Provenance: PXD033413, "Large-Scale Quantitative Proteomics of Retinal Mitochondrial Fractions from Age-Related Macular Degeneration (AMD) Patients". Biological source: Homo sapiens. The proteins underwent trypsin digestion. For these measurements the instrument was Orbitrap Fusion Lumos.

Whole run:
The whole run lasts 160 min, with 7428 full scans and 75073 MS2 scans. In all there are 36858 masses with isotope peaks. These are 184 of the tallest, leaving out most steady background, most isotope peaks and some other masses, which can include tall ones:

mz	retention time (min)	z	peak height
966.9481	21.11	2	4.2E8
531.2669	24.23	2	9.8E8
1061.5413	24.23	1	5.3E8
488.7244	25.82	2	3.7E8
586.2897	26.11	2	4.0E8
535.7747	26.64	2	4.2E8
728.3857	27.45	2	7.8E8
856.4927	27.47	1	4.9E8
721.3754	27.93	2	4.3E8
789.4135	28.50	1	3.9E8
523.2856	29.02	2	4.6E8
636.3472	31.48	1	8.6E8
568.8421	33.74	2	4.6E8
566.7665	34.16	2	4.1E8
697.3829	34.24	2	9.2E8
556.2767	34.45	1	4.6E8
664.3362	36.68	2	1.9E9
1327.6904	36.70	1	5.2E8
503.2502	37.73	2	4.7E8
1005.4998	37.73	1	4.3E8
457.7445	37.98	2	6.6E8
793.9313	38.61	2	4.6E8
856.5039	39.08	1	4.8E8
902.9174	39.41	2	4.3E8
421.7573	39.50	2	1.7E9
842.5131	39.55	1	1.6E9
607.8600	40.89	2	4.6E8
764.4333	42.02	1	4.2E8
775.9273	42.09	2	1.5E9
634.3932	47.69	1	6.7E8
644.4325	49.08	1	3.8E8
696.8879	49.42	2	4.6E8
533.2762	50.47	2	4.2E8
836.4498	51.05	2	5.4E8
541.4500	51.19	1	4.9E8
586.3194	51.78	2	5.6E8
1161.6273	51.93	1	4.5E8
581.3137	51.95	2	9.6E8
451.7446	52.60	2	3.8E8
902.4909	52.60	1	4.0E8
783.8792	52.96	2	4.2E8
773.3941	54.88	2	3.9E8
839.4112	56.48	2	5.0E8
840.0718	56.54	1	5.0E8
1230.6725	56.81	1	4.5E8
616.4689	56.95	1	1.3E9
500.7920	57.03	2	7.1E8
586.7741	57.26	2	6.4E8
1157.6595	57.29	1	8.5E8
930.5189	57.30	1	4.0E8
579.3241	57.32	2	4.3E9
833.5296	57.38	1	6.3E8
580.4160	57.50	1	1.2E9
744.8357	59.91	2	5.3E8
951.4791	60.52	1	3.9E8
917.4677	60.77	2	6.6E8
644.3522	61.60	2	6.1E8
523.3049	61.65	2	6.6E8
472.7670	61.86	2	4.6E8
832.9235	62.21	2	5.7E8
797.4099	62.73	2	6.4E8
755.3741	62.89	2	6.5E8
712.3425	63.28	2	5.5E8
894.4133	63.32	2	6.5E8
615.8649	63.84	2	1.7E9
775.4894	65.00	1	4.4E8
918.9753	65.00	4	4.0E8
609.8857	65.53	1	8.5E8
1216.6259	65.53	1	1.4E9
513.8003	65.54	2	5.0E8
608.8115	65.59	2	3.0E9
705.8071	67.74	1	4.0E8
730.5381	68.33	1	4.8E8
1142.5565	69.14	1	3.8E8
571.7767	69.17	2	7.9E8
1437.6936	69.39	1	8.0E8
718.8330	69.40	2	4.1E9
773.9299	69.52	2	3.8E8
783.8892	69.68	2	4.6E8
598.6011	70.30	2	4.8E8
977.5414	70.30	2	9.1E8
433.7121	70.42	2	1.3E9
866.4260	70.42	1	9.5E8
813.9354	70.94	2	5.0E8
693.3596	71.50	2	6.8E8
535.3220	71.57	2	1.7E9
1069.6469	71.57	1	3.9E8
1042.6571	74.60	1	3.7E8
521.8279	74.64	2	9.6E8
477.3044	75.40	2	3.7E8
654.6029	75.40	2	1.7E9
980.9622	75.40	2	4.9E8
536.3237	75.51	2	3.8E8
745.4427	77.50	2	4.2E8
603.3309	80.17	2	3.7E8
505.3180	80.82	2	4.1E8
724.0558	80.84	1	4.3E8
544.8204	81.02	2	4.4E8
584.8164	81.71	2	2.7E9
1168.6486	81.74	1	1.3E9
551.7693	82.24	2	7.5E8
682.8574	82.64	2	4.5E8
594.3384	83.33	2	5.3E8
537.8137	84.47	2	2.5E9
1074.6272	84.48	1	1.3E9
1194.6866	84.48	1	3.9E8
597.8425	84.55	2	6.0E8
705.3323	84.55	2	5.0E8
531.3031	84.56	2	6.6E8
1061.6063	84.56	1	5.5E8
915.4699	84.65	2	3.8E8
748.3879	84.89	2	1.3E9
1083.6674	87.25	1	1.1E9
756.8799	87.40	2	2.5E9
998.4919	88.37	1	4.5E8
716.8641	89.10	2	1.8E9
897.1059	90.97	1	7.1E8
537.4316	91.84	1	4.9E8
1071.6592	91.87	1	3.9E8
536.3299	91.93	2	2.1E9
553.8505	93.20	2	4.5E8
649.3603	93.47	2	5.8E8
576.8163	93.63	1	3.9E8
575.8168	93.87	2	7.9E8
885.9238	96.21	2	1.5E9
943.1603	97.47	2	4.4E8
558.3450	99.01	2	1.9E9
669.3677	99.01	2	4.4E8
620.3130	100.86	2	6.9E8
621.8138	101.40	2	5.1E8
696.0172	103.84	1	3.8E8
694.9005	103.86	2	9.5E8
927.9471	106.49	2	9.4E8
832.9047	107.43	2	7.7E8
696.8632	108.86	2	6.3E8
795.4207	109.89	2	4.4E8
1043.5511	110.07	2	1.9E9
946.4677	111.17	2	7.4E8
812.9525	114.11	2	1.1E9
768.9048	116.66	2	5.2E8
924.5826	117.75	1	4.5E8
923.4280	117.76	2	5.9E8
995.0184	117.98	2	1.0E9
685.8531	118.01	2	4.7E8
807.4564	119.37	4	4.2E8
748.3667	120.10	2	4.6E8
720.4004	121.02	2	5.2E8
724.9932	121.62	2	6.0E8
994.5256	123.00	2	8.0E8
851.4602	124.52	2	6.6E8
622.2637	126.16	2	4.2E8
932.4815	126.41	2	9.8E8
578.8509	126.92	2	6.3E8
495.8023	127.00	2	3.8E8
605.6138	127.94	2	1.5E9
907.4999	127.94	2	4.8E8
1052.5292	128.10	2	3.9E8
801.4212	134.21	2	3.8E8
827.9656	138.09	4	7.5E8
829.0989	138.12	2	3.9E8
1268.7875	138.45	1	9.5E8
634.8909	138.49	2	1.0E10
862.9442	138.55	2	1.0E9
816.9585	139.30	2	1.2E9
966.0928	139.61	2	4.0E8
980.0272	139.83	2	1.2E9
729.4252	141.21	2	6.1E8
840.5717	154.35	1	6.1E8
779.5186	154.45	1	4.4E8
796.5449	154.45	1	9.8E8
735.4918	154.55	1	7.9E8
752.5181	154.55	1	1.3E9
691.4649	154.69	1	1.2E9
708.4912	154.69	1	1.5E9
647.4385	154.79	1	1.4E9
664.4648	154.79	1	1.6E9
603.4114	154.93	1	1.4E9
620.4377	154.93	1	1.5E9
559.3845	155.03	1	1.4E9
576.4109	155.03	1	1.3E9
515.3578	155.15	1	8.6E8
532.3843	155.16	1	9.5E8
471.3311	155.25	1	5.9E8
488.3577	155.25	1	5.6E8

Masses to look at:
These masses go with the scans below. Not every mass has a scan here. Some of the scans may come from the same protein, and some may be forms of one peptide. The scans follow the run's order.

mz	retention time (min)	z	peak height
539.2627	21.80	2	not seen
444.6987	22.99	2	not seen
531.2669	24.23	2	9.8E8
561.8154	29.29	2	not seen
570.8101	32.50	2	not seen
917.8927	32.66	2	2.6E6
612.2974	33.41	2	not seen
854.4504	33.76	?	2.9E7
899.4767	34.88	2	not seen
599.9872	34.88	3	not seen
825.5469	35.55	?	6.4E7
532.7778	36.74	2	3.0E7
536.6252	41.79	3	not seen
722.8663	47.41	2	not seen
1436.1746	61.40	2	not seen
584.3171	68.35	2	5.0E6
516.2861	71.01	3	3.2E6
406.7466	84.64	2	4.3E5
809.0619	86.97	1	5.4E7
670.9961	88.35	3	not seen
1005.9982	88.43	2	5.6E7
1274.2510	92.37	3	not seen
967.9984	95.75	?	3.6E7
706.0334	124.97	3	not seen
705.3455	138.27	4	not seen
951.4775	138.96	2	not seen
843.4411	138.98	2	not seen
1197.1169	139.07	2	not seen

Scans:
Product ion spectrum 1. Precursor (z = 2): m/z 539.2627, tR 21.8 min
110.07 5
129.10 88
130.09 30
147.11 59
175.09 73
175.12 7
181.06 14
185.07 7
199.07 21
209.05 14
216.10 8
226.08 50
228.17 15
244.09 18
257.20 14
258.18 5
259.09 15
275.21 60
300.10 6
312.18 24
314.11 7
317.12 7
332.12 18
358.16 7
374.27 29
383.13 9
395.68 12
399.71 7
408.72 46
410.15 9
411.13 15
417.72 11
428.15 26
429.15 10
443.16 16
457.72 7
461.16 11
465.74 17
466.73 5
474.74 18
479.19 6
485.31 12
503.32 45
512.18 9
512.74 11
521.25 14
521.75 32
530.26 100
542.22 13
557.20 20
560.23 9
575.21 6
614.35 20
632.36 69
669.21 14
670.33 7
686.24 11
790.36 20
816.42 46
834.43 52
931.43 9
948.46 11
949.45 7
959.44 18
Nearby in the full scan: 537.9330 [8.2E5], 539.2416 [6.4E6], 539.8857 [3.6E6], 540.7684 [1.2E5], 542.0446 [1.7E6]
First choice: ENW[Oxidation]EEVKK - fairly high, 90%
Protein: Retinoid isomerohydrolase (RPE65, Q16518)
Annotation:
129.10 y1-H2O
130.09 y1-NH3
147.11 y1
216.10 a2
226.08 b2-H2O
228.17 internal VK
244.09 b2
257.20 y2-H2O
258.18 y2-NH3
259.09 internal EE
275.21 y2
314.11 internal W[Oxidation]E-H2O
317.12 internal NW[Oxidation]
332.12 internal W[Oxidation]E
358.16 internal EEV
374.27 y3
408.72 y6-H2O^2+
417.72 y6^2+
428.15 b3-H2O
443.16 internal W[Oxidation]EE-H2O
461.16 internal W[Oxidation]EE
465.74 y7-H2O^2+
474.74 y7^2+
485.31 y4-H2O
503.32 y4
530.26 precursor-H2O^2+
557.20 b4-H2O
560.23 internal W[Oxidation]EEV
575.21 b4
614.35 y5-H2O
632.36 y5
686.24 b5-H2O
816.42 y6-H2O
834.43 y6

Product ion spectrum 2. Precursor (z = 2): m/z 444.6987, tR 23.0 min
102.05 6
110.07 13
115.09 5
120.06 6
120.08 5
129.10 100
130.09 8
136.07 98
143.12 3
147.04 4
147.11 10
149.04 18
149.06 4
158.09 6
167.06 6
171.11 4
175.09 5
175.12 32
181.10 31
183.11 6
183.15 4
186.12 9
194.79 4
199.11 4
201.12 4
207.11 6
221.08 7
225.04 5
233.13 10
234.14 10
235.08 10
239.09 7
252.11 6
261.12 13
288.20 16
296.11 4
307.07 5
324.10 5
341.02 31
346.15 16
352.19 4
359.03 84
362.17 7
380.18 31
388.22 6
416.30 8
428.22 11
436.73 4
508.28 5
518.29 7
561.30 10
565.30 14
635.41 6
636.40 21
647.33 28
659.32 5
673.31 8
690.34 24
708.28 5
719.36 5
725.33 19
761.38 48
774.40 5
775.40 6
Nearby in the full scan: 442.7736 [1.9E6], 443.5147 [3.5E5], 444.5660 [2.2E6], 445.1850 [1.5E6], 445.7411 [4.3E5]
First choice: YC[Carbamidomethyl]GKPYT - medium, 80%
Protein: Retinoid isomerohydrolase (RPE65, Q16518), if the peptide is right
Annotation:
102.05 y1-H2O
120.06 y1
136.07 imm(Y)
296.11 a2
324.10 b2
346.15 internal C[Carbamidomethyl]GK
362.17 y3-H2O
380.18 y3
508.28 y4
565.30 y5
725.33 y6

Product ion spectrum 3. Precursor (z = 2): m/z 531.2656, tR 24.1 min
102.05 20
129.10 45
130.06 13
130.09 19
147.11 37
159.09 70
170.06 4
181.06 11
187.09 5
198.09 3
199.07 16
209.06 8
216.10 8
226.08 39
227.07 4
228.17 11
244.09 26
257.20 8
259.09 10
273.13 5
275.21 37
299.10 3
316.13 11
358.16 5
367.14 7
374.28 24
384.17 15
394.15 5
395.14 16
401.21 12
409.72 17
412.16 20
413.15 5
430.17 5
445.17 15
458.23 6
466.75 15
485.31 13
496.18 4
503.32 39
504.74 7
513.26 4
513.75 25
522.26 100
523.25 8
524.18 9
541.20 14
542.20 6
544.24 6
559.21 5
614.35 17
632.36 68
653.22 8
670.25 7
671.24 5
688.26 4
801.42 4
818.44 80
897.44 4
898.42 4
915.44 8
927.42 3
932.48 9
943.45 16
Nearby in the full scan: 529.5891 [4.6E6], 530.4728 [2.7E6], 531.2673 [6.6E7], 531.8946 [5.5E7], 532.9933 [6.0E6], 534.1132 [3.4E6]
Compared with scan 1, the neutral mass is about 15.99 Da lighter. The peaks in common include that scan's b2, y1, y2, y3, y4 and y5. Moved by the same mass, divided by the ion's charge: that scan's b4 to 559.21, y6 to 818.44, y6^2+ to 409.72, y7^2+ to 466.75.
First choice: ENWEEVKK - high, 99%
Protein: Retinoid isomerohydrolase (RPE65, Q16518)
Annotation:
102.05 a1
129.10 y1-H2O
130.09 y1-NH3
147.11 y1
159.09 imm(W)
216.10 a2
226.08 b2-H2O
227.07 b2-NH3
228.17 internal VK
244.09 b2
257.20 y2-H2O
259.09 internal EE
275.21 y2
316.13 internal WE
358.16 internal EEV
374.28 y3
401.21 y6-NH3^2+
409.72 y6^2+
412.16 b3-H2O
430.17 b3
445.17 internal WEE
458.23 y7-NH3^2+
466.75 y7^2+
485.31 y4-H2O
503.32 y4
522.26 precursor-H2O^2+
541.20 b4-H2O
544.24 internal WEEV
559.21 b4
614.35 y5-H2O
632.36 y5
670.25 b5-H2O
688.26 b5
801.42 y6-NH3
818.44 y6
932.48 y7

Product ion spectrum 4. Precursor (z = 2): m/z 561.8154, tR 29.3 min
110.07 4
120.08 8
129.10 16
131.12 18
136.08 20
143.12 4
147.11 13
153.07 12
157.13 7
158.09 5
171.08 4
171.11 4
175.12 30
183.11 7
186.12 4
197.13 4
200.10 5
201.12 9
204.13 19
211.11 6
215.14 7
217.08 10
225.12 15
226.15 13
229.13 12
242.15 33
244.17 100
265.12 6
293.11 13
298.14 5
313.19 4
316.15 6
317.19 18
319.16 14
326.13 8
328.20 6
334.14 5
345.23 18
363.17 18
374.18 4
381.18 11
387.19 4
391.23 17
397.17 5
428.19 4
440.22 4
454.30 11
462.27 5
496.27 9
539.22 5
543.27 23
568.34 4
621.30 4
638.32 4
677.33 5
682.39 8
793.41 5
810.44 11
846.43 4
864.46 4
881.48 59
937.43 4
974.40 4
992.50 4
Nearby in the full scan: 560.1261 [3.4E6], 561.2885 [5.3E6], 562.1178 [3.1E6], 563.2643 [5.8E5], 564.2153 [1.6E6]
First choice: LQAQNNPLPK - high, 99%
Protein: Mitochondrial glutathione transporter SLC25A40 (SLC25A40, Q8TBP6)
Annotation:
129.10 y1-H2O
147.11 y1
225.12 b2-NH3
226.15 y2-H2O
242.15 b2
244.17 y2
313.19 b3
428.19 internal AQNN
454.30 y4
568.34 y5
682.39 y6
793.41 y7-NH3
810.44 y7
864.46 y8-NH3
881.48 y8

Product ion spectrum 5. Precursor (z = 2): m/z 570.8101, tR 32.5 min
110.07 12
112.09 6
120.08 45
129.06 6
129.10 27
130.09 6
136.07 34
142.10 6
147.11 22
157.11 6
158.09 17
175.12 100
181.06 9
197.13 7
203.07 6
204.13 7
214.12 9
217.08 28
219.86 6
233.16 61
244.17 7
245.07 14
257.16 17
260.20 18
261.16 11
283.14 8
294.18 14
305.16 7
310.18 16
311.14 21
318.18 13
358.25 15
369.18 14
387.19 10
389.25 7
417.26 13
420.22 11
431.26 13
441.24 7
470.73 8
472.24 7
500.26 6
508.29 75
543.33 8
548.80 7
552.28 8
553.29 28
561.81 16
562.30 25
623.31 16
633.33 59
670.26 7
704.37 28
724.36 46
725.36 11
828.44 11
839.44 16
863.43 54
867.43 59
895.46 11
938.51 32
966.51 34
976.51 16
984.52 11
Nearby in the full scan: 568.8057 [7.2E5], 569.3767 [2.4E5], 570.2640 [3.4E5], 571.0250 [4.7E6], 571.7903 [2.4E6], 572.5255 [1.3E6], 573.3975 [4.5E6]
First choice: FIRTDAYVR - high, 99%
Protein: Retinoid isomerohydrolase (RPE65, Q16518)
Annotation:
112.09 imm(R-NH3)
120.08 imm(F)
136.07 imm(Y)
157.11 y1-H2O
158.09 y1-NH3
175.12 y1
217.08 internal TD
233.16 a2
257.16 y2-NH3
261.16 b2
417.26 b3
420.22 y3-NH3
508.29 y4
561.81 precursor-H2O^2+
562.30 precursor-NH3^2+
623.31 y5
633.33 b5
704.37 b6
724.36 y6
839.44 a7
863.43 y7-NH3
867.43 b7
938.51 a8
966.51 b8
976.51 y8-NH3

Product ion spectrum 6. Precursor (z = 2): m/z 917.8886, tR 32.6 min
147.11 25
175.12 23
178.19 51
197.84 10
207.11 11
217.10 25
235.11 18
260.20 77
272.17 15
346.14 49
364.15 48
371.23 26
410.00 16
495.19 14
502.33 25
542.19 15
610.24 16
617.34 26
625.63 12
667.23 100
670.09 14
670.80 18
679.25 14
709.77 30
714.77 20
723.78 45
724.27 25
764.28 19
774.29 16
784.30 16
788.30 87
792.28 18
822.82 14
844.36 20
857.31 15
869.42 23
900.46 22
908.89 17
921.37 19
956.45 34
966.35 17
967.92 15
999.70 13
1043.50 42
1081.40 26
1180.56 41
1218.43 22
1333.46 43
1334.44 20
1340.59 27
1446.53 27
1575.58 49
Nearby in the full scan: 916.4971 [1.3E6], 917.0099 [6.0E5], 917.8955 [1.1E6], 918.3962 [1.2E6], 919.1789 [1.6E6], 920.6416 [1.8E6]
First choice: FSEMC[Carbamidomethyl]HSSHDDLEIK - high, 99%
Protein: Protein EFR3 homolog B (EFR3B, Q9Y2G0)
Annotation:
147.11 y1
207.11 a2
217.10 b2-H2O
235.11 b2
260.20 y2
346.14 b3-H2O
364.15 b3
371.23 y3-H2O
495.19 b4
502.33 y4
617.34 y5
667.23 b11^2+
670.80 y11^2+
714.77 b12-H2O^2+
723.78 b12^2+
764.28 a6
788.30 b13^2+
792.28 b6
844.36 y14^2+
869.42 y7
908.89 precursor-H2O^2+
956.45 y8
966.35 b8
1043.50 y9
1180.56 y10
1218.43 b10
1333.46 b11
1340.59 y11
1446.53 b12
1575.58 b13

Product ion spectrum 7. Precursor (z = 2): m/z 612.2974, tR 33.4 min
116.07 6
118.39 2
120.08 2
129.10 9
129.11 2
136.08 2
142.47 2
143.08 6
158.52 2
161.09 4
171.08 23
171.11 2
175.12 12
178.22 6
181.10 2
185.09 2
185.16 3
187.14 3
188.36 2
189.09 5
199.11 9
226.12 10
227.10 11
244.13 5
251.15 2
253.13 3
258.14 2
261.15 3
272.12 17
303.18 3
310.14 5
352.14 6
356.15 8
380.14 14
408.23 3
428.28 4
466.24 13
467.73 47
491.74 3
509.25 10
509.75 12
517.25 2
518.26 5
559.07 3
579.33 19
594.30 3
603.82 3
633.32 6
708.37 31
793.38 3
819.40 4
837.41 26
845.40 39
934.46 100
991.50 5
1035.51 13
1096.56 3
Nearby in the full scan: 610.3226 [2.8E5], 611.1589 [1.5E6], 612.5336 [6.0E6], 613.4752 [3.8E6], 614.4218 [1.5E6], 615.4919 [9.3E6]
First choice: STTPEELYQR - high, 99%
Protein: NBAS subunit of NRZ tethering complex (NBAS, A2RRP1)
Annotation:
136.08 imm(Y)
161.09 a2
171.08 b2-H2O
171.11 internal TP-CO
175.12 y1
181.10 internal TP-H2O
189.09 b2
199.11 internal TP
227.10 internal PE
272.12 b3-H2O
303.18 y2
356.15 internal PEE
466.24 y3
467.73 y7^2+
509.25 y8-H2O^2+
509.75 y8-H2O^2+ M+1
518.26 y8^2+
579.33 y4
708.37 y5
819.40 y6-H2O
837.41 y6
934.46 y7
1035.51 y8

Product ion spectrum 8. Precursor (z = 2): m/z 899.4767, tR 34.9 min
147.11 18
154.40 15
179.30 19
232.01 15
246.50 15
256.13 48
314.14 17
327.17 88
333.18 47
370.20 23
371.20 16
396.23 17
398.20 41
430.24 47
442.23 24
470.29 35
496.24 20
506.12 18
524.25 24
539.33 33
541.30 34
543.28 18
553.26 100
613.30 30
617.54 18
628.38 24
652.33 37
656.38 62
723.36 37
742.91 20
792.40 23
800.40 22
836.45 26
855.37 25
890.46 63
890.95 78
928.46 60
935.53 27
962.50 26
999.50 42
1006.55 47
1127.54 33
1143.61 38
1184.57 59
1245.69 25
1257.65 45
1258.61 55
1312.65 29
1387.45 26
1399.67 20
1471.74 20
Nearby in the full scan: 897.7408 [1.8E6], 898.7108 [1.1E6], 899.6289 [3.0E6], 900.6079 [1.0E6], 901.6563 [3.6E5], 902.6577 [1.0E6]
First choice: TPDKVNHAVLAVGYGEK - high, 99%
Protein: Pro-cathepsin H (CTSH, P09668)
Annotation:
147.11 y1
314.14 b3
333.18 y3
442.23 b4
496.24 y4
541.30 b5
553.26 y5
652.33 y6
723.36 y7
742.91 y14^2+
792.40 b7
836.45 y8
890.46 precursor-H2O^2+
890.95 precursor-NH3^2+
935.53 y9
962.50 b9
1006.55 y10
1143.61 y11
1245.69 b12
1257.65 y12

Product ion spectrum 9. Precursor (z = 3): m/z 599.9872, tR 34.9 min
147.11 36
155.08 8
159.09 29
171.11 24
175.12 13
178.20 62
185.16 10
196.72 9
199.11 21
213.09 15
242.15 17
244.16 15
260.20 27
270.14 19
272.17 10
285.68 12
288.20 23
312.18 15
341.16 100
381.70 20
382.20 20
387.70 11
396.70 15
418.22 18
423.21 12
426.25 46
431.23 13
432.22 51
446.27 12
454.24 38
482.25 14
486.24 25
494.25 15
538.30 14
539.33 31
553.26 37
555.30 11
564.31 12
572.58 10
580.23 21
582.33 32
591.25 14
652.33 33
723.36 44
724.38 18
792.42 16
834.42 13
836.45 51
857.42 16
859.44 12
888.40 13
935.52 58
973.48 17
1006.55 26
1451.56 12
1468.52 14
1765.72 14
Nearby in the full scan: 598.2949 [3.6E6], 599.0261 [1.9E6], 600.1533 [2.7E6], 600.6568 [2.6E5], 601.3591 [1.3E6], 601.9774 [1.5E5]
Same neutral mass as scan 8, in a different charge state and at about the same time. The peaks in common include scan 8's y1, y5, y6, y7, y8, y9 and y10.
First choice: TPDKVNHAVLAVGYGEK - high, 99%
Protein: Pro-cathepsin H (CTSH, P09668)
Annotation:
147.11 y1
171.11 a2
199.11 b2
396.70 b7^2+
423.21 b8-H2O^2+
432.22 b8^2+
538.30 b10^2+
553.26 y5
652.33 y6
723.36 y7
724.38 b14-H2O^2+
836.45 y8
935.52 y9
1006.55 y10

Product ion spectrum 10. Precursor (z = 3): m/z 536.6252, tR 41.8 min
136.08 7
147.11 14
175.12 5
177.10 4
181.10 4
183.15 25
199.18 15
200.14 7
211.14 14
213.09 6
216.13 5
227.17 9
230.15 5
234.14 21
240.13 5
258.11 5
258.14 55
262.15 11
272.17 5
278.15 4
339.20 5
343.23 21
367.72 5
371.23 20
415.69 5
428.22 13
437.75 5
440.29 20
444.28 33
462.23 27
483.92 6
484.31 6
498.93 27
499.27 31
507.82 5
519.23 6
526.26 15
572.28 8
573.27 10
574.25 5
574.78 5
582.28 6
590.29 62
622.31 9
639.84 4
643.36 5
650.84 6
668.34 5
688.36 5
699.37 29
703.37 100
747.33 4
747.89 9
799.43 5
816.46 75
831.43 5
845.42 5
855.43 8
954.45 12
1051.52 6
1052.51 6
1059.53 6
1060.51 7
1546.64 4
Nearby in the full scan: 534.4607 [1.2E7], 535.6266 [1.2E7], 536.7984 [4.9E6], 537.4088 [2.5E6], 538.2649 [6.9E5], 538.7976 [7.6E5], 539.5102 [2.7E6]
First choice: IPPLQADK[Carbamidomethyl]EDPISK - low, 45%; or IPPLQAD[Carbamidomethyl]KEDPISK - very low, 25%
Localization is not certain.
Protein: Retinoid isomerohydrolase (RPE65, Q16518), if the peptide is right
Annotation under the best match:
147.11 y1
183.15 a2
211.14 b2
216.13 y2-H2O
234.14 y2
444.28 y4
498.93 y13^3+
499.27 y13^3+ M+1
622.31 b11-H2O^2+
650.84 y11^2+
688.36 y6
699.37 y12^2+
747.89 y13^2+
1059.53 y9

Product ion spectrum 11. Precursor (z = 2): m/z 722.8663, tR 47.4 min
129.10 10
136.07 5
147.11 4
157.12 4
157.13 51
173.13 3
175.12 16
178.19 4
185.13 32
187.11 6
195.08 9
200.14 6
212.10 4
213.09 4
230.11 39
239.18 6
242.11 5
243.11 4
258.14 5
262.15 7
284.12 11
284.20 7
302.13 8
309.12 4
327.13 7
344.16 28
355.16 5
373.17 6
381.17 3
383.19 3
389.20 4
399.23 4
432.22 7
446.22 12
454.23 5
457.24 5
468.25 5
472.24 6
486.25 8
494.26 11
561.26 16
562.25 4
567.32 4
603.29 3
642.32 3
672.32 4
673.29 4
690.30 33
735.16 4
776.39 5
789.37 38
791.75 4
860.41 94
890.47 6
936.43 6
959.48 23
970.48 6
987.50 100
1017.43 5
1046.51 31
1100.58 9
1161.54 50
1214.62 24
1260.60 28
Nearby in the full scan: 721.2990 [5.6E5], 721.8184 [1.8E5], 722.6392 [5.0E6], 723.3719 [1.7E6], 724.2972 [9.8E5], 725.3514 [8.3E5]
First choice: AIVDSVAVEEQER - high, 99%
Protein: Protein EFR3 homolog B (EFR3B, Q9Y2G0)
Annotation:
157.13 a2
175.12 y1
185.13 b2
187.11 internal SV
258.14 internal SVA
284.12 internal VDS-H2O
284.20 b3
302.13 internal VDS
373.17 internal DSVA
399.23 b4
432.22 y3
468.25 b5-H2O
486.25 b5
561.26 y4
567.32 b6-H2O
690.30 y5
789.37 y6
860.41 y7
959.48 y8
1046.51 y9
1161.54 y10
1260.60 y11

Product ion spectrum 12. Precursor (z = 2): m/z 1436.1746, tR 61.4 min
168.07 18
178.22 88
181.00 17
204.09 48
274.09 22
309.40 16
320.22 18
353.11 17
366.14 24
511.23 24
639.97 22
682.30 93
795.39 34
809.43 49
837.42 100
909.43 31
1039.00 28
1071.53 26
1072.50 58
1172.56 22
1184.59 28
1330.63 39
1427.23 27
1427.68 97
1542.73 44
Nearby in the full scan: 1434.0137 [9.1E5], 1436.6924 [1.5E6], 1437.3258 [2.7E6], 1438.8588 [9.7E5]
First choice: VSVNGATAHPHIENDGTVYNIGNC[Carbamidomethyl]FGK - fairly high, 90%
Protein: Retinoid isomerohydrolase (RPE65, Q16518)
Annotation:
511.23 y4
682.30 y6
795.39 y7
809.43 a9
837.42 b9
909.43 y8
1039.00 b20^2+
1071.53 b11
1072.50 y9
1172.56 y21^2+
1427.68 b14
1542.73 b15

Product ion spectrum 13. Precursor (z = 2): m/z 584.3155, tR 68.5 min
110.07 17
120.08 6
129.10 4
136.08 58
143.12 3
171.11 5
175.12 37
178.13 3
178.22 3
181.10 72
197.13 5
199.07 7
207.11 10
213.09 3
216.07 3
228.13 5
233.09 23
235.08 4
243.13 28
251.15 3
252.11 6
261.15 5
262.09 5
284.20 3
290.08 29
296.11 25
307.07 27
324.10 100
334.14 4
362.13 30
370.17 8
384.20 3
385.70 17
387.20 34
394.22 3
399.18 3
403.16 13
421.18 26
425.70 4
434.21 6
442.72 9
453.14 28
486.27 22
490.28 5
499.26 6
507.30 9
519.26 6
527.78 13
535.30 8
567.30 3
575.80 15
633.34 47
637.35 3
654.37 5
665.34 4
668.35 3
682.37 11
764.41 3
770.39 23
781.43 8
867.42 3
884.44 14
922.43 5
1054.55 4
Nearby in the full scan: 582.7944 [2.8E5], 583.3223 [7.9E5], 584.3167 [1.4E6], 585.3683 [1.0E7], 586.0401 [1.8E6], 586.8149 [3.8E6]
First choice: LGLNHFVPDR - high, 99%
Protein: Retinoid isomerohydrolase (RPE65, Q16518)
Annotation:
110.07 imm(H)
120.08 imm(F)
143.12 a2
171.11 b2
175.12 y1
284.20 b3
370.17 y3-NH3
384.20 internal HFV
385.70 y6^2+
387.20 y3
399.18 internal NHF
434.21 y7-NH3^2+
442.72 y7^2+
486.27 y4
499.26 y8^2+
507.30 a5
519.26 y9-NH3^2+
527.78 y9^2+
535.30 b5
575.80 precursor-NH3^2+
633.34 y5
654.37 a6
665.34 b6-NH3
682.37 b6
764.41 b7-NH3
770.39 y6
781.43 b7
884.44 y7
1054.55 y9

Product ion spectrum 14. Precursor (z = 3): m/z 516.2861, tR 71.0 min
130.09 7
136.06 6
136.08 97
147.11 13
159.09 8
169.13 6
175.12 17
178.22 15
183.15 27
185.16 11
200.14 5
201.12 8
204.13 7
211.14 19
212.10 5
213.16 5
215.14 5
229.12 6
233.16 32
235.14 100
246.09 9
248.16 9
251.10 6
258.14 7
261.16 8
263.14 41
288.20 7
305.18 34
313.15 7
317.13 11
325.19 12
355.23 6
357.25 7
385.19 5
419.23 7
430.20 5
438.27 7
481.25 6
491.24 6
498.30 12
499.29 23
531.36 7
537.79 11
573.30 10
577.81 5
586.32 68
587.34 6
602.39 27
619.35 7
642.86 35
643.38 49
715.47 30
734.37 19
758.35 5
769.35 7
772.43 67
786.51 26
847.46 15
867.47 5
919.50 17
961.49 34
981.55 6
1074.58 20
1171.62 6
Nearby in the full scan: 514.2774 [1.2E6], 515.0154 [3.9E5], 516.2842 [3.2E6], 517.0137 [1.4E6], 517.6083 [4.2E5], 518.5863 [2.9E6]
First choice: YVLPLNIDKADTGK - high, 99%
Protein: Retinoid isomerohydrolase (RPE65, Q16518)
Annotation:
130.09 y1-NH3
136.08 imm(Y)
147.11 y1
183.15 internal LP-CO
185.16 internal VL-CO
200.14 internal KA
201.12 internal ID-CO
204.13 y2
211.14 internal LP
213.16 internal VL
229.12 internal ID
235.14 a2
263.14 b2
305.18 y3
325.19 internal PLN
438.27 internal LPLN
481.25 y9^2+
491.24 y5
537.79 y10^2+
577.81 y11-NH3^2+
586.32 y11^2+
619.35 y6
642.86 y12^2+
734.37 y7
847.46 y8
961.49 y9
1074.58 y10
1171.62 y11
Probable second peptide in the scan: GGMALALAVTK [z=2] - b3 246.09, y2 248.16, b4 317.13, y6 602.39, y7 715.47, y8 786.51

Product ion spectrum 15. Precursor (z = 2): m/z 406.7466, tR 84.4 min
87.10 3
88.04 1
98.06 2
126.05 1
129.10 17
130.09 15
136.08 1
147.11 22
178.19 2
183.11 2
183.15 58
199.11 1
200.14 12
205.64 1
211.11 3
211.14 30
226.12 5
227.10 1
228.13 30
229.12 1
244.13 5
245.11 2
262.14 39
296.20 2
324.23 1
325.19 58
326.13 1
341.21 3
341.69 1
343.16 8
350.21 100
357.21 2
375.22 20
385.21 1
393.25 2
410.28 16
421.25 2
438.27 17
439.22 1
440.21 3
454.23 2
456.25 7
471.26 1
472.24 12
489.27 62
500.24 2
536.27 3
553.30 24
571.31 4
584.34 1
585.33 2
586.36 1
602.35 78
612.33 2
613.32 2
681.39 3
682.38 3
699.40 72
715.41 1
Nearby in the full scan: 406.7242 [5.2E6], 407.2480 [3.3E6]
First choice: LPLNIDK - high, 99%
Protein: Retinoid isomerohydrolase (RPE65, Q16518)
Annotation:
88.04 imm(D)
129.10 y1-H2O
130.09 y1-NH3
147.11 y1
183.15 a2
200.14 internal LN-CO
211.14 b2
228.13 internal LN
229.12 internal ID
244.13 y2-H2O
245.11 y2-NH3
262.14 y2
324.23 b3
325.19 internal PLN
341.69 y6-NH3^2+
343.16 internal NID
350.21 y6^2+
357.21 y3-H2O
375.22 y3
410.28 a4
421.25 b4-NH3
438.27 b4
456.25 internal LNID
471.26 y4-H2O
472.24 y4-NH3
489.27 y4
553.30 internal PLNID
584.34 y5-H2O
585.33 y5-NH3
602.35 y5
681.39 y6-H2O
682.38 y6-NH3
699.40 y6

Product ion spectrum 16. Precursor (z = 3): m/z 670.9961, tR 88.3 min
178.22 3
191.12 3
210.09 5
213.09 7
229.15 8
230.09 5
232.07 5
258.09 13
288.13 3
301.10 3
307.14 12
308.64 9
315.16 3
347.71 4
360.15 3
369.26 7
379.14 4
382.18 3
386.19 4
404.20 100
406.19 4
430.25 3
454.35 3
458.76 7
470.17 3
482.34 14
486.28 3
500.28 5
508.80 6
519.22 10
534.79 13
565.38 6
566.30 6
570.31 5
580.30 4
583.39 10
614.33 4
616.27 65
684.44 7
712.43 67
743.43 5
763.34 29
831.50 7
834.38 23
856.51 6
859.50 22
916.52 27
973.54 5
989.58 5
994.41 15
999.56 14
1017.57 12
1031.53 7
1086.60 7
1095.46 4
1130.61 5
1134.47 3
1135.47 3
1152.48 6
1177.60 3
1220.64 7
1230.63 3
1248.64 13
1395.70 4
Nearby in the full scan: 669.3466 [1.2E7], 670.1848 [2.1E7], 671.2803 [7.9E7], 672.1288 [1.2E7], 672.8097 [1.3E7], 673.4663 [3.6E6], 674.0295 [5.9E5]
First choice: RIVITEFGTC[Carbamidomethyl]AFPDPC[Carbamidomethyl]K - high, 99%
Protein: Retinoid isomerohydrolase (RPE65, Q16518)
Annotation:
213.09 internal PD
230.09 internal PC[Carbamidomethyl]-CO
232.07 internal C[Carbamidomethyl]A
258.09 internal PC[Carbamidomethyl]
307.14 y2
308.64 y5^2+
347.71 b6-H2O^2+
360.15 internal FPD
369.26 b3
379.14 internal C[Carbamidomethyl]AF
382.18 y6^2+
404.20 y3
430.25 b7^2+
454.35 a4
458.76 b8^2+
470.17 internal PDPC[Carbamidomethyl]
482.34 b4
500.28 b9-H2O^2+
519.22 y4
565.38 b5-H2O
580.30 b10-H2O^2+
583.39 b5
616.27 y5
684.44 a6
712.43 b6
763.34 y6
831.50 a7
834.38 y7
859.50 b7
916.52 b8
989.58 a9
994.41 y8
999.56 b9-H2O
1017.57 b9
1095.46 y9
1134.47 y10-H2O
1135.47 y10-H2O M+1
1152.48 y10
1177.60 b10
1220.64 a11
1230.63 b11-H2O
1248.64 b11
1395.70 b12

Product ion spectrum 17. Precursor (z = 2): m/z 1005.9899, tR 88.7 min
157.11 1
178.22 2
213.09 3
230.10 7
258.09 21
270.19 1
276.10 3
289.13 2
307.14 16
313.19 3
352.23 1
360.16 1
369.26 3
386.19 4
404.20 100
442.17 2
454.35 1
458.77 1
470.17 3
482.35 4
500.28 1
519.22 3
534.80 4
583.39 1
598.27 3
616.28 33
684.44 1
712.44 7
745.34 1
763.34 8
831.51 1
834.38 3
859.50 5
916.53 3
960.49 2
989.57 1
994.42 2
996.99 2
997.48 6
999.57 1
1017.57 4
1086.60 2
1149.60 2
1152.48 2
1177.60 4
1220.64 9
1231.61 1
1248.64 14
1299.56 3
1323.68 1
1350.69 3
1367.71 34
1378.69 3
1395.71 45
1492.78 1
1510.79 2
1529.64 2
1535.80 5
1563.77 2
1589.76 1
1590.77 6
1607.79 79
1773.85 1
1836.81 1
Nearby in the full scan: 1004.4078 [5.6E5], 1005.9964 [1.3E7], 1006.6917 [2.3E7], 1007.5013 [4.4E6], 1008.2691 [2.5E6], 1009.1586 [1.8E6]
The same neutral mass as scan 16, in a different charge state and at about the same time. Recurring here: scan 16's y2, y3, y4, y5, y6, y7, y8 and y10.
First choice: RIVITEFGTC[Carbamidomethyl]AFPDPC[Carbamidomethyl]K - high, 99%
Protein: Retinoid isomerohydrolase (RPE65, Q16518)
Annotation:
213.09 internal PD
230.10 internal PC[Carbamidomethyl]-CO
258.09 internal PC[Carbamidomethyl]
270.19 b2
289.13 y2-H2O
307.14 y2
352.23 b3-NH3
360.16 internal FPD
369.26 b3
386.19 y3-H2O
404.20 y3
454.35 a4
458.77 b8^2+
470.17 internal PDPC[Carbamidomethyl]
482.35 b4
500.28 b9-H2O^2+
519.22 y4
583.39 b5
598.27 y5-H2O
616.28 y5
684.44 a6
712.44 b6
745.34 y6-H2O
763.34 y6
831.51 a7
834.38 y7
859.50 b7
916.53 b8
994.42 y8
996.99 precursor-H2O^2+
997.48 precursor-NH3^2+
999.57 b9-H2O
1017.57 b9
1149.60 a10
1152.48 y10
1177.60 b10
1220.64 a11
1231.61 b11-NH3
1248.64 b11
1299.56 y11
1367.71 a12
1378.69 b12-NH3
1395.71 b12
1492.78 b13
1529.64 y13
1590.77 b14-NH3
1607.79 b14

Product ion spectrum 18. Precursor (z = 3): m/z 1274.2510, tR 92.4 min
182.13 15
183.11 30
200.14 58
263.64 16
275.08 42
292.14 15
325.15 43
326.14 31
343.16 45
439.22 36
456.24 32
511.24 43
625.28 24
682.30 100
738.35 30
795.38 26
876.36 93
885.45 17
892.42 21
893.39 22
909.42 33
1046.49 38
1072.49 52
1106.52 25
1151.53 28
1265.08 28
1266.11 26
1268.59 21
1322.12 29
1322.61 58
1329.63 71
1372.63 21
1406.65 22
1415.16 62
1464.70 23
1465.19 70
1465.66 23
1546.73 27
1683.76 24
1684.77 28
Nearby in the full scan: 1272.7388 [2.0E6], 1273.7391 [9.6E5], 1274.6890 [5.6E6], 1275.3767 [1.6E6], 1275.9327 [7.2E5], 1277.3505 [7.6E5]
First choice: QVDLC[Carbamidomethyl]NYVSVNGATAHPH[Carbamidomethyl]IENDGTVYNIGNC[Carbamidomethyl]FGK - very low, 30%
Protein: Retinoid isomerohydrolase (RPE65, Q16518), if the peptide is right
Annotation:
200.14 a2
275.08 internal C[Carbamidomethyl]N
292.14 internal PH[Carbamidomethyl]
325.15 b3-H2O
326.14 b3-NH3
343.16 b3
439.22 b4-NH3
456.24 b4
511.24 y4
625.28 y5
682.30 y6
795.38 y7
876.36 b7-NH3
893.39 b7
909.42 y8
1046.49 y18^2+
1072.49 y9
1106.52 y19-NH3^2+
1265.08 y23^2+
1268.59 precursor-NH3^3+
1322.12 y24^2+
1322.61 y24^2+ M+1
1329.63 y12
1406.65 y26-NH3^2+
1415.16 y26^2+
1464.70 y27^2+
1465.19 y27^2+ M+1

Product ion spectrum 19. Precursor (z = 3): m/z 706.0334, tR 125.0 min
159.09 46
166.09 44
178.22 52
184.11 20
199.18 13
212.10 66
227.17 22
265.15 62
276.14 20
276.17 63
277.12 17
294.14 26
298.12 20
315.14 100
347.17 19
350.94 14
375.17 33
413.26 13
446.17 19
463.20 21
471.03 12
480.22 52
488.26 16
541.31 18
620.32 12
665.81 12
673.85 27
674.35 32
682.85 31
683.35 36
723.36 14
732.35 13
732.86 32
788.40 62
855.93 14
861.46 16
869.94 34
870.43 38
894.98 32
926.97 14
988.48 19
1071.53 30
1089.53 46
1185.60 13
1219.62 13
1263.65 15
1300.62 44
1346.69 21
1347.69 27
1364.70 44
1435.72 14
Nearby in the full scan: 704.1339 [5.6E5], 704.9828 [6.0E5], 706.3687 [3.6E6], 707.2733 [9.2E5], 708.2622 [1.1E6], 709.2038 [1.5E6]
First choice: FKPSYVHSFGLTPNYIVF - fairly high, 90%
Protein: Retinoid isomerohydrolase (RPE65, Q16518)
Annotation:
166.09 y1
265.15 y2
276.17 b2
375.17 internal PNY
673.85 b12-H2O^2+
674.35 b12-NH3^2+
682.85 b12^2+
683.35 b12^2+ M+1
788.40 b14^2+
869.94 b15^2+
1263.65 b11
1346.69 b12-H2O
1347.69 b12-H2O M+1
1364.70 b12

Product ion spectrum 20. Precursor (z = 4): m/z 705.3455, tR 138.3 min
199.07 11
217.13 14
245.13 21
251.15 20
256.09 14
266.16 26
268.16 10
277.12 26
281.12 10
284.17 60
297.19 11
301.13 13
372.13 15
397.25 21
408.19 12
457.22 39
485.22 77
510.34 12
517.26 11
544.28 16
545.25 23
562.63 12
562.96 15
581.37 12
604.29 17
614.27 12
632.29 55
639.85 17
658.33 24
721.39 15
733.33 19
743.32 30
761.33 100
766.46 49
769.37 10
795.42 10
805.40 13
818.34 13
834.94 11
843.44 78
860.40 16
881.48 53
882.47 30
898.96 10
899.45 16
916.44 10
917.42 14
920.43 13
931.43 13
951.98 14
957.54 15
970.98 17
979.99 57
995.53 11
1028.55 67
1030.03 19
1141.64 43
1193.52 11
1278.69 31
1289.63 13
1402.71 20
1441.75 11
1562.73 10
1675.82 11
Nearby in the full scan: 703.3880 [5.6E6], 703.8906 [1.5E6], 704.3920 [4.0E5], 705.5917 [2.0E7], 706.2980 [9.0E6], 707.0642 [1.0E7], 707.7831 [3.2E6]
First choice: C[Carbamidomethyl]GPGLFEVGSEPFYHLFDGQALLHK - high, 99%
Protein: Retinoid isomerohydrolase (RPE65, Q16518)
Annotation:
217.13 internal PF-CO
245.13 internal PF
251.15 internal HL
266.16 y2-H2O
268.16 internal PGL
277.12 internal FE
284.17 y2
301.13 internal YH
372.13 b4
397.25 y3
408.19 internal PFY
457.22 a5
485.22 b5
510.34 y4
544.28 internal PGLFE
545.25 internal PFYH
562.63 y14^3+
562.96 y14^3+ M+1
581.37 y5
604.29 a6
614.27 b6-H2O
632.29 b6
639.85 y11^2+
658.33 internal PFYHL
721.39 y12^2+
733.33 a7
743.32 b7-H2O
761.33 b7
766.46 y7
805.40 internal PFYHLF
834.94 y14-NH3^2+
843.44 y14^2+
860.40 b8
881.48 y8
898.96 y15-H2O^2+
899.45 y15-NH3^2+
917.42 b9
970.98 y17-H2O^2+
979.99 y17^2+
1028.55 y9
1141.64 y10
1278.69 y11
1441.75 y12

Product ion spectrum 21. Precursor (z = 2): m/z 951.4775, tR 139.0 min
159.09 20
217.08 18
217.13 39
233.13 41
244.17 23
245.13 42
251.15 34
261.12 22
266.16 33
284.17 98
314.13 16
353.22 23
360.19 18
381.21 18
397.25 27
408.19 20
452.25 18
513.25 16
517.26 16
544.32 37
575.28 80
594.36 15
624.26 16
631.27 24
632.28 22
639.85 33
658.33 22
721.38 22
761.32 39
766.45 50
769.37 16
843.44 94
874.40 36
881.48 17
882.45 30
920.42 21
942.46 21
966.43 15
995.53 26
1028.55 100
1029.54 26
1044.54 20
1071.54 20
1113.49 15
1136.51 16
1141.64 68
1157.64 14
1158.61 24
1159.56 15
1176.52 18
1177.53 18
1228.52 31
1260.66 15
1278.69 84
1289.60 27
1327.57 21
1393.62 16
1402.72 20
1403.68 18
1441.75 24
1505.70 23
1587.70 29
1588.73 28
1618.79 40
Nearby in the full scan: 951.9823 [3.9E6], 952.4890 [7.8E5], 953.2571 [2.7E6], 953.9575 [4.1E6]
Compared with scan 20, this peptide measures about 916.41 Da lighter. Shared peaks include scan 20's y8, y9, y10, y11, y11^2+, y12, y12^2+ and y14^2+.
First choice: SEPFYHLFDGQALLHK - high, 99%
Protein: Retinoid isomerohydrolase (RPE65, Q16518)
Annotation:
217.08 b2
217.13 internal PF-CO
245.13 internal PF
251.15 internal HL
266.16 y2-H2O
284.17 y2
314.13 b3
397.25 y3
408.19 internal PFY
624.26 b5
639.85 y11^2+
658.33 internal PFYHL
721.38 y12^2+
761.32 b6
766.45 y7
843.44 y14^2+
874.40 b7
881.48 y8
942.46 precursor-H2O^2+
1028.55 y9
1136.51 b9
1141.64 y10
1278.69 y11
1441.75 y12
1505.70 b13
1618.79 b14

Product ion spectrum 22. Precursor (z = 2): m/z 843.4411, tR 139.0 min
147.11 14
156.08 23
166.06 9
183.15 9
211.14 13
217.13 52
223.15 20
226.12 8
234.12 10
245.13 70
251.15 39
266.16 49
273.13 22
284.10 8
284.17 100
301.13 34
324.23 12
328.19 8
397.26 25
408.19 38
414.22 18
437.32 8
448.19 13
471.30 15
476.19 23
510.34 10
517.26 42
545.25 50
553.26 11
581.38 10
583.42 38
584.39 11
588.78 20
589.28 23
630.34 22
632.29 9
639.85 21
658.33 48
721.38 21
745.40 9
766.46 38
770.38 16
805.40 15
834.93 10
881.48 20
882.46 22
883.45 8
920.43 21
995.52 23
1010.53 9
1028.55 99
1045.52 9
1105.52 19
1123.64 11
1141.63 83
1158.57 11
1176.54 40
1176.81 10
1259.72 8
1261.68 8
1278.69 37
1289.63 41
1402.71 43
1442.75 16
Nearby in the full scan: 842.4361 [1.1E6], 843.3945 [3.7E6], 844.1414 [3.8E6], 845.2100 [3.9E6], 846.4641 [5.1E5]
Compared with scan 21, this peptide measures about 216.07 Da lighter. Recurring here: scan 21's y3, y7, y8, y9, y10, y11, y11^2+ and y12^2+. Moved by the same mass: that scan's b5 to 408.19 (b3 here), b6 to 545.25 (b4 here), b7 to 658.33 (b5 here), b9 to 920.43 (b7 here), b13 to 1289.63 (b11 here).
First choice: PFYHLFDGQALLHK - high, 99%
Protein: Retinoid isomerohydrolase (RPE65, Q16518)
Annotation:
147.11 y1
217.13 a2
223.15 internal HL-CO
245.13 b2
251.15 internal HL
266.16 y2-H2O
273.13 internal YH-CO
284.17 y2
301.13 internal YH
397.26 y3
408.19 b3
414.22 internal YHL
448.19 internal FYH
510.34 y4
517.26 a4
545.25 b4
553.26 b9^2+
581.38 y5
588.78 b10^2+
589.28 b10^2+ M+1
630.34 a5
639.85 y11^2+
658.33 b5
721.38 y12^2+
766.46 y7
770.38 b13^2+
805.40 b6
834.93 precursor-NH3^2+
881.48 y8
920.43 b7
1010.53 y9-H2O
1028.55 y9
1105.52 b9
1141.63 y10
1176.54 b10
1261.68 y11-NH3
1278.69 y11
1289.63 b11
1402.71 b12

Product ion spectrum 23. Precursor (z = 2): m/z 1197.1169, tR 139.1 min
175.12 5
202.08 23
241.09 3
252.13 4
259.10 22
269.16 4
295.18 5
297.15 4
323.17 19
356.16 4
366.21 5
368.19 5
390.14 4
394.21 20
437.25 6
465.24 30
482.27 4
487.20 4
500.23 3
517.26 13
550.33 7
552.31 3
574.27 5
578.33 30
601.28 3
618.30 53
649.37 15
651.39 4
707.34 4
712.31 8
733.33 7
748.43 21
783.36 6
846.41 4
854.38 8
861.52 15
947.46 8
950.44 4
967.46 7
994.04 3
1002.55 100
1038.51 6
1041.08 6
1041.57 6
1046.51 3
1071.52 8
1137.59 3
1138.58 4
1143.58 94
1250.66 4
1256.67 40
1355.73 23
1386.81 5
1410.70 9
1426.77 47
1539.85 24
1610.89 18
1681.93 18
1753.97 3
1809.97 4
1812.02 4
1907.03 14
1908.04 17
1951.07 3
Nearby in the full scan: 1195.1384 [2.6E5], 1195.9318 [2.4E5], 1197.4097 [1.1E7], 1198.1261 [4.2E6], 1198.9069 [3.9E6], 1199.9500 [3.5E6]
First choice: NSGMPPGAAAIAVLPVTLDTPMNR - high, 99%
Protein: Dihydropteridine reductase (QDPR, P09417)
Annotation:
175.12 y1
202.08 b2
241.09 b3-H2O
252.13 internal PPG
259.10 b3
297.15 internal PGAA
323.17 internal PPGA
368.19 internal PGAAA
390.14 b4
394.21 internal PPGAA
465.24 internal PPGAAA
487.20 b5
500.23 y4-NH3
517.26 y4
601.28 y5-NH3
618.30 y5
712.31 b8
733.33 y6
846.41 y7
854.38 b10
947.46 y8
950.44 b11-NH3
967.46 b11
994.04 y20-NH3^2+
1002.55 y20^2+
1038.51 b12
1143.58 y10
1250.66 b14
1256.67 y11
1355.73 y12
1426.77 y13
1539.85 y14
1610.89 y15
1681.93 y16
1809.97 y18
1907.03 y19
1908.04 y19 M+1

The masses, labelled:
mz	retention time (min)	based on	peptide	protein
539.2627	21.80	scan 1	ENW[Oxidation]EEVKK	RPE65
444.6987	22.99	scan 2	YC[Carbamidomethyl]GKPYT (uncertain)	RPE65, if the peptide is right
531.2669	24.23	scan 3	ENWEEVKK	RPE65
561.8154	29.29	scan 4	LQAQNNPLPK	SLC25A40
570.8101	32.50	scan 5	FIRTDAYVR	RPE65
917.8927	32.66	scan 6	FSEMC[Carbamidomethyl]HSSHDDLEIK	EFR3B
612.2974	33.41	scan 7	STTPEELYQR	NBAS
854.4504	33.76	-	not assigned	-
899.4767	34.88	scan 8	TPDKVNHAVLAVGYGEK	CTSH
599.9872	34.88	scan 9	TPDKVNHAVLAVGYGEK	CTSH
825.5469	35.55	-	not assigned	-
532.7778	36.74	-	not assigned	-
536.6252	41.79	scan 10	IPPLQADK[Carbamidomethyl]EDPISK (only a guess)	RPE65, if the peptide is right
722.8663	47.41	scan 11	AIVDSVAVEEQER	EFR3B
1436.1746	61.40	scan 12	VSVNGATAHPHIENDGTVYNIGNC[Carbamidomethyl]FGK	RPE65
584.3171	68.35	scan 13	LGLNHFVPDR	RPE65
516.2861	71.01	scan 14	YVLPLNIDKADTGK	RPE65
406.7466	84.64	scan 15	LPLNIDK	RPE65
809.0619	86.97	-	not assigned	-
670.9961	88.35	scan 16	RIVITEFGTC[Carbamidomethyl]AFPDPC[Carbamidomethyl]K	RPE65
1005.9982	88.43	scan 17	RIVITEFGTC[Carbamidomethyl]AFPDPC[Carbamidomethyl]K	RPE65
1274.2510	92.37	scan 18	QVDLC[Carbamidomethyl]NYVSVNGATAHPH[Carbamidomethyl]IENDGTVYNIGNC[Carbamidomethyl]FGK (only a guess)	RPE65, if the peptide is right
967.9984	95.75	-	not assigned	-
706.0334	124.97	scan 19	FKPSYVHSFGLTPNYIVF	RPE65
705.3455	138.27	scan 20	C[Carbamidomethyl]GPGLFEVGSEPFYHLFDGQALLHK	RPE65
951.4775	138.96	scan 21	SEPFYHLFDGQALLHK	RPE65
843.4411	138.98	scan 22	PFYHLFDGQALLHK	RPE65
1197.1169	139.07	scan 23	NSGMPPGAAAIAVLPVTLDTPMNR	QDPR

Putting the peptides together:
- Scans 1, 3, 5, 12, 13, 14, 15, 16, 17, 19, 20, 21 and 22: 11 peptides of Retinoid isomerohydrolase (RPE65, Q16518). These scans cover residues 45-69, 83-91, 97-113, 172-198, 235-252, 348-355, 368-381 and 437-446 of its 533 residues. Scans 2, 10 and 18 may belong here too.
- Scans 6 and 11: 2 peptides of Protein EFR3 homolog B (EFR3B, Q9Y2G0). These scans cover residues 146-160 and 729-741 of its 817 residues.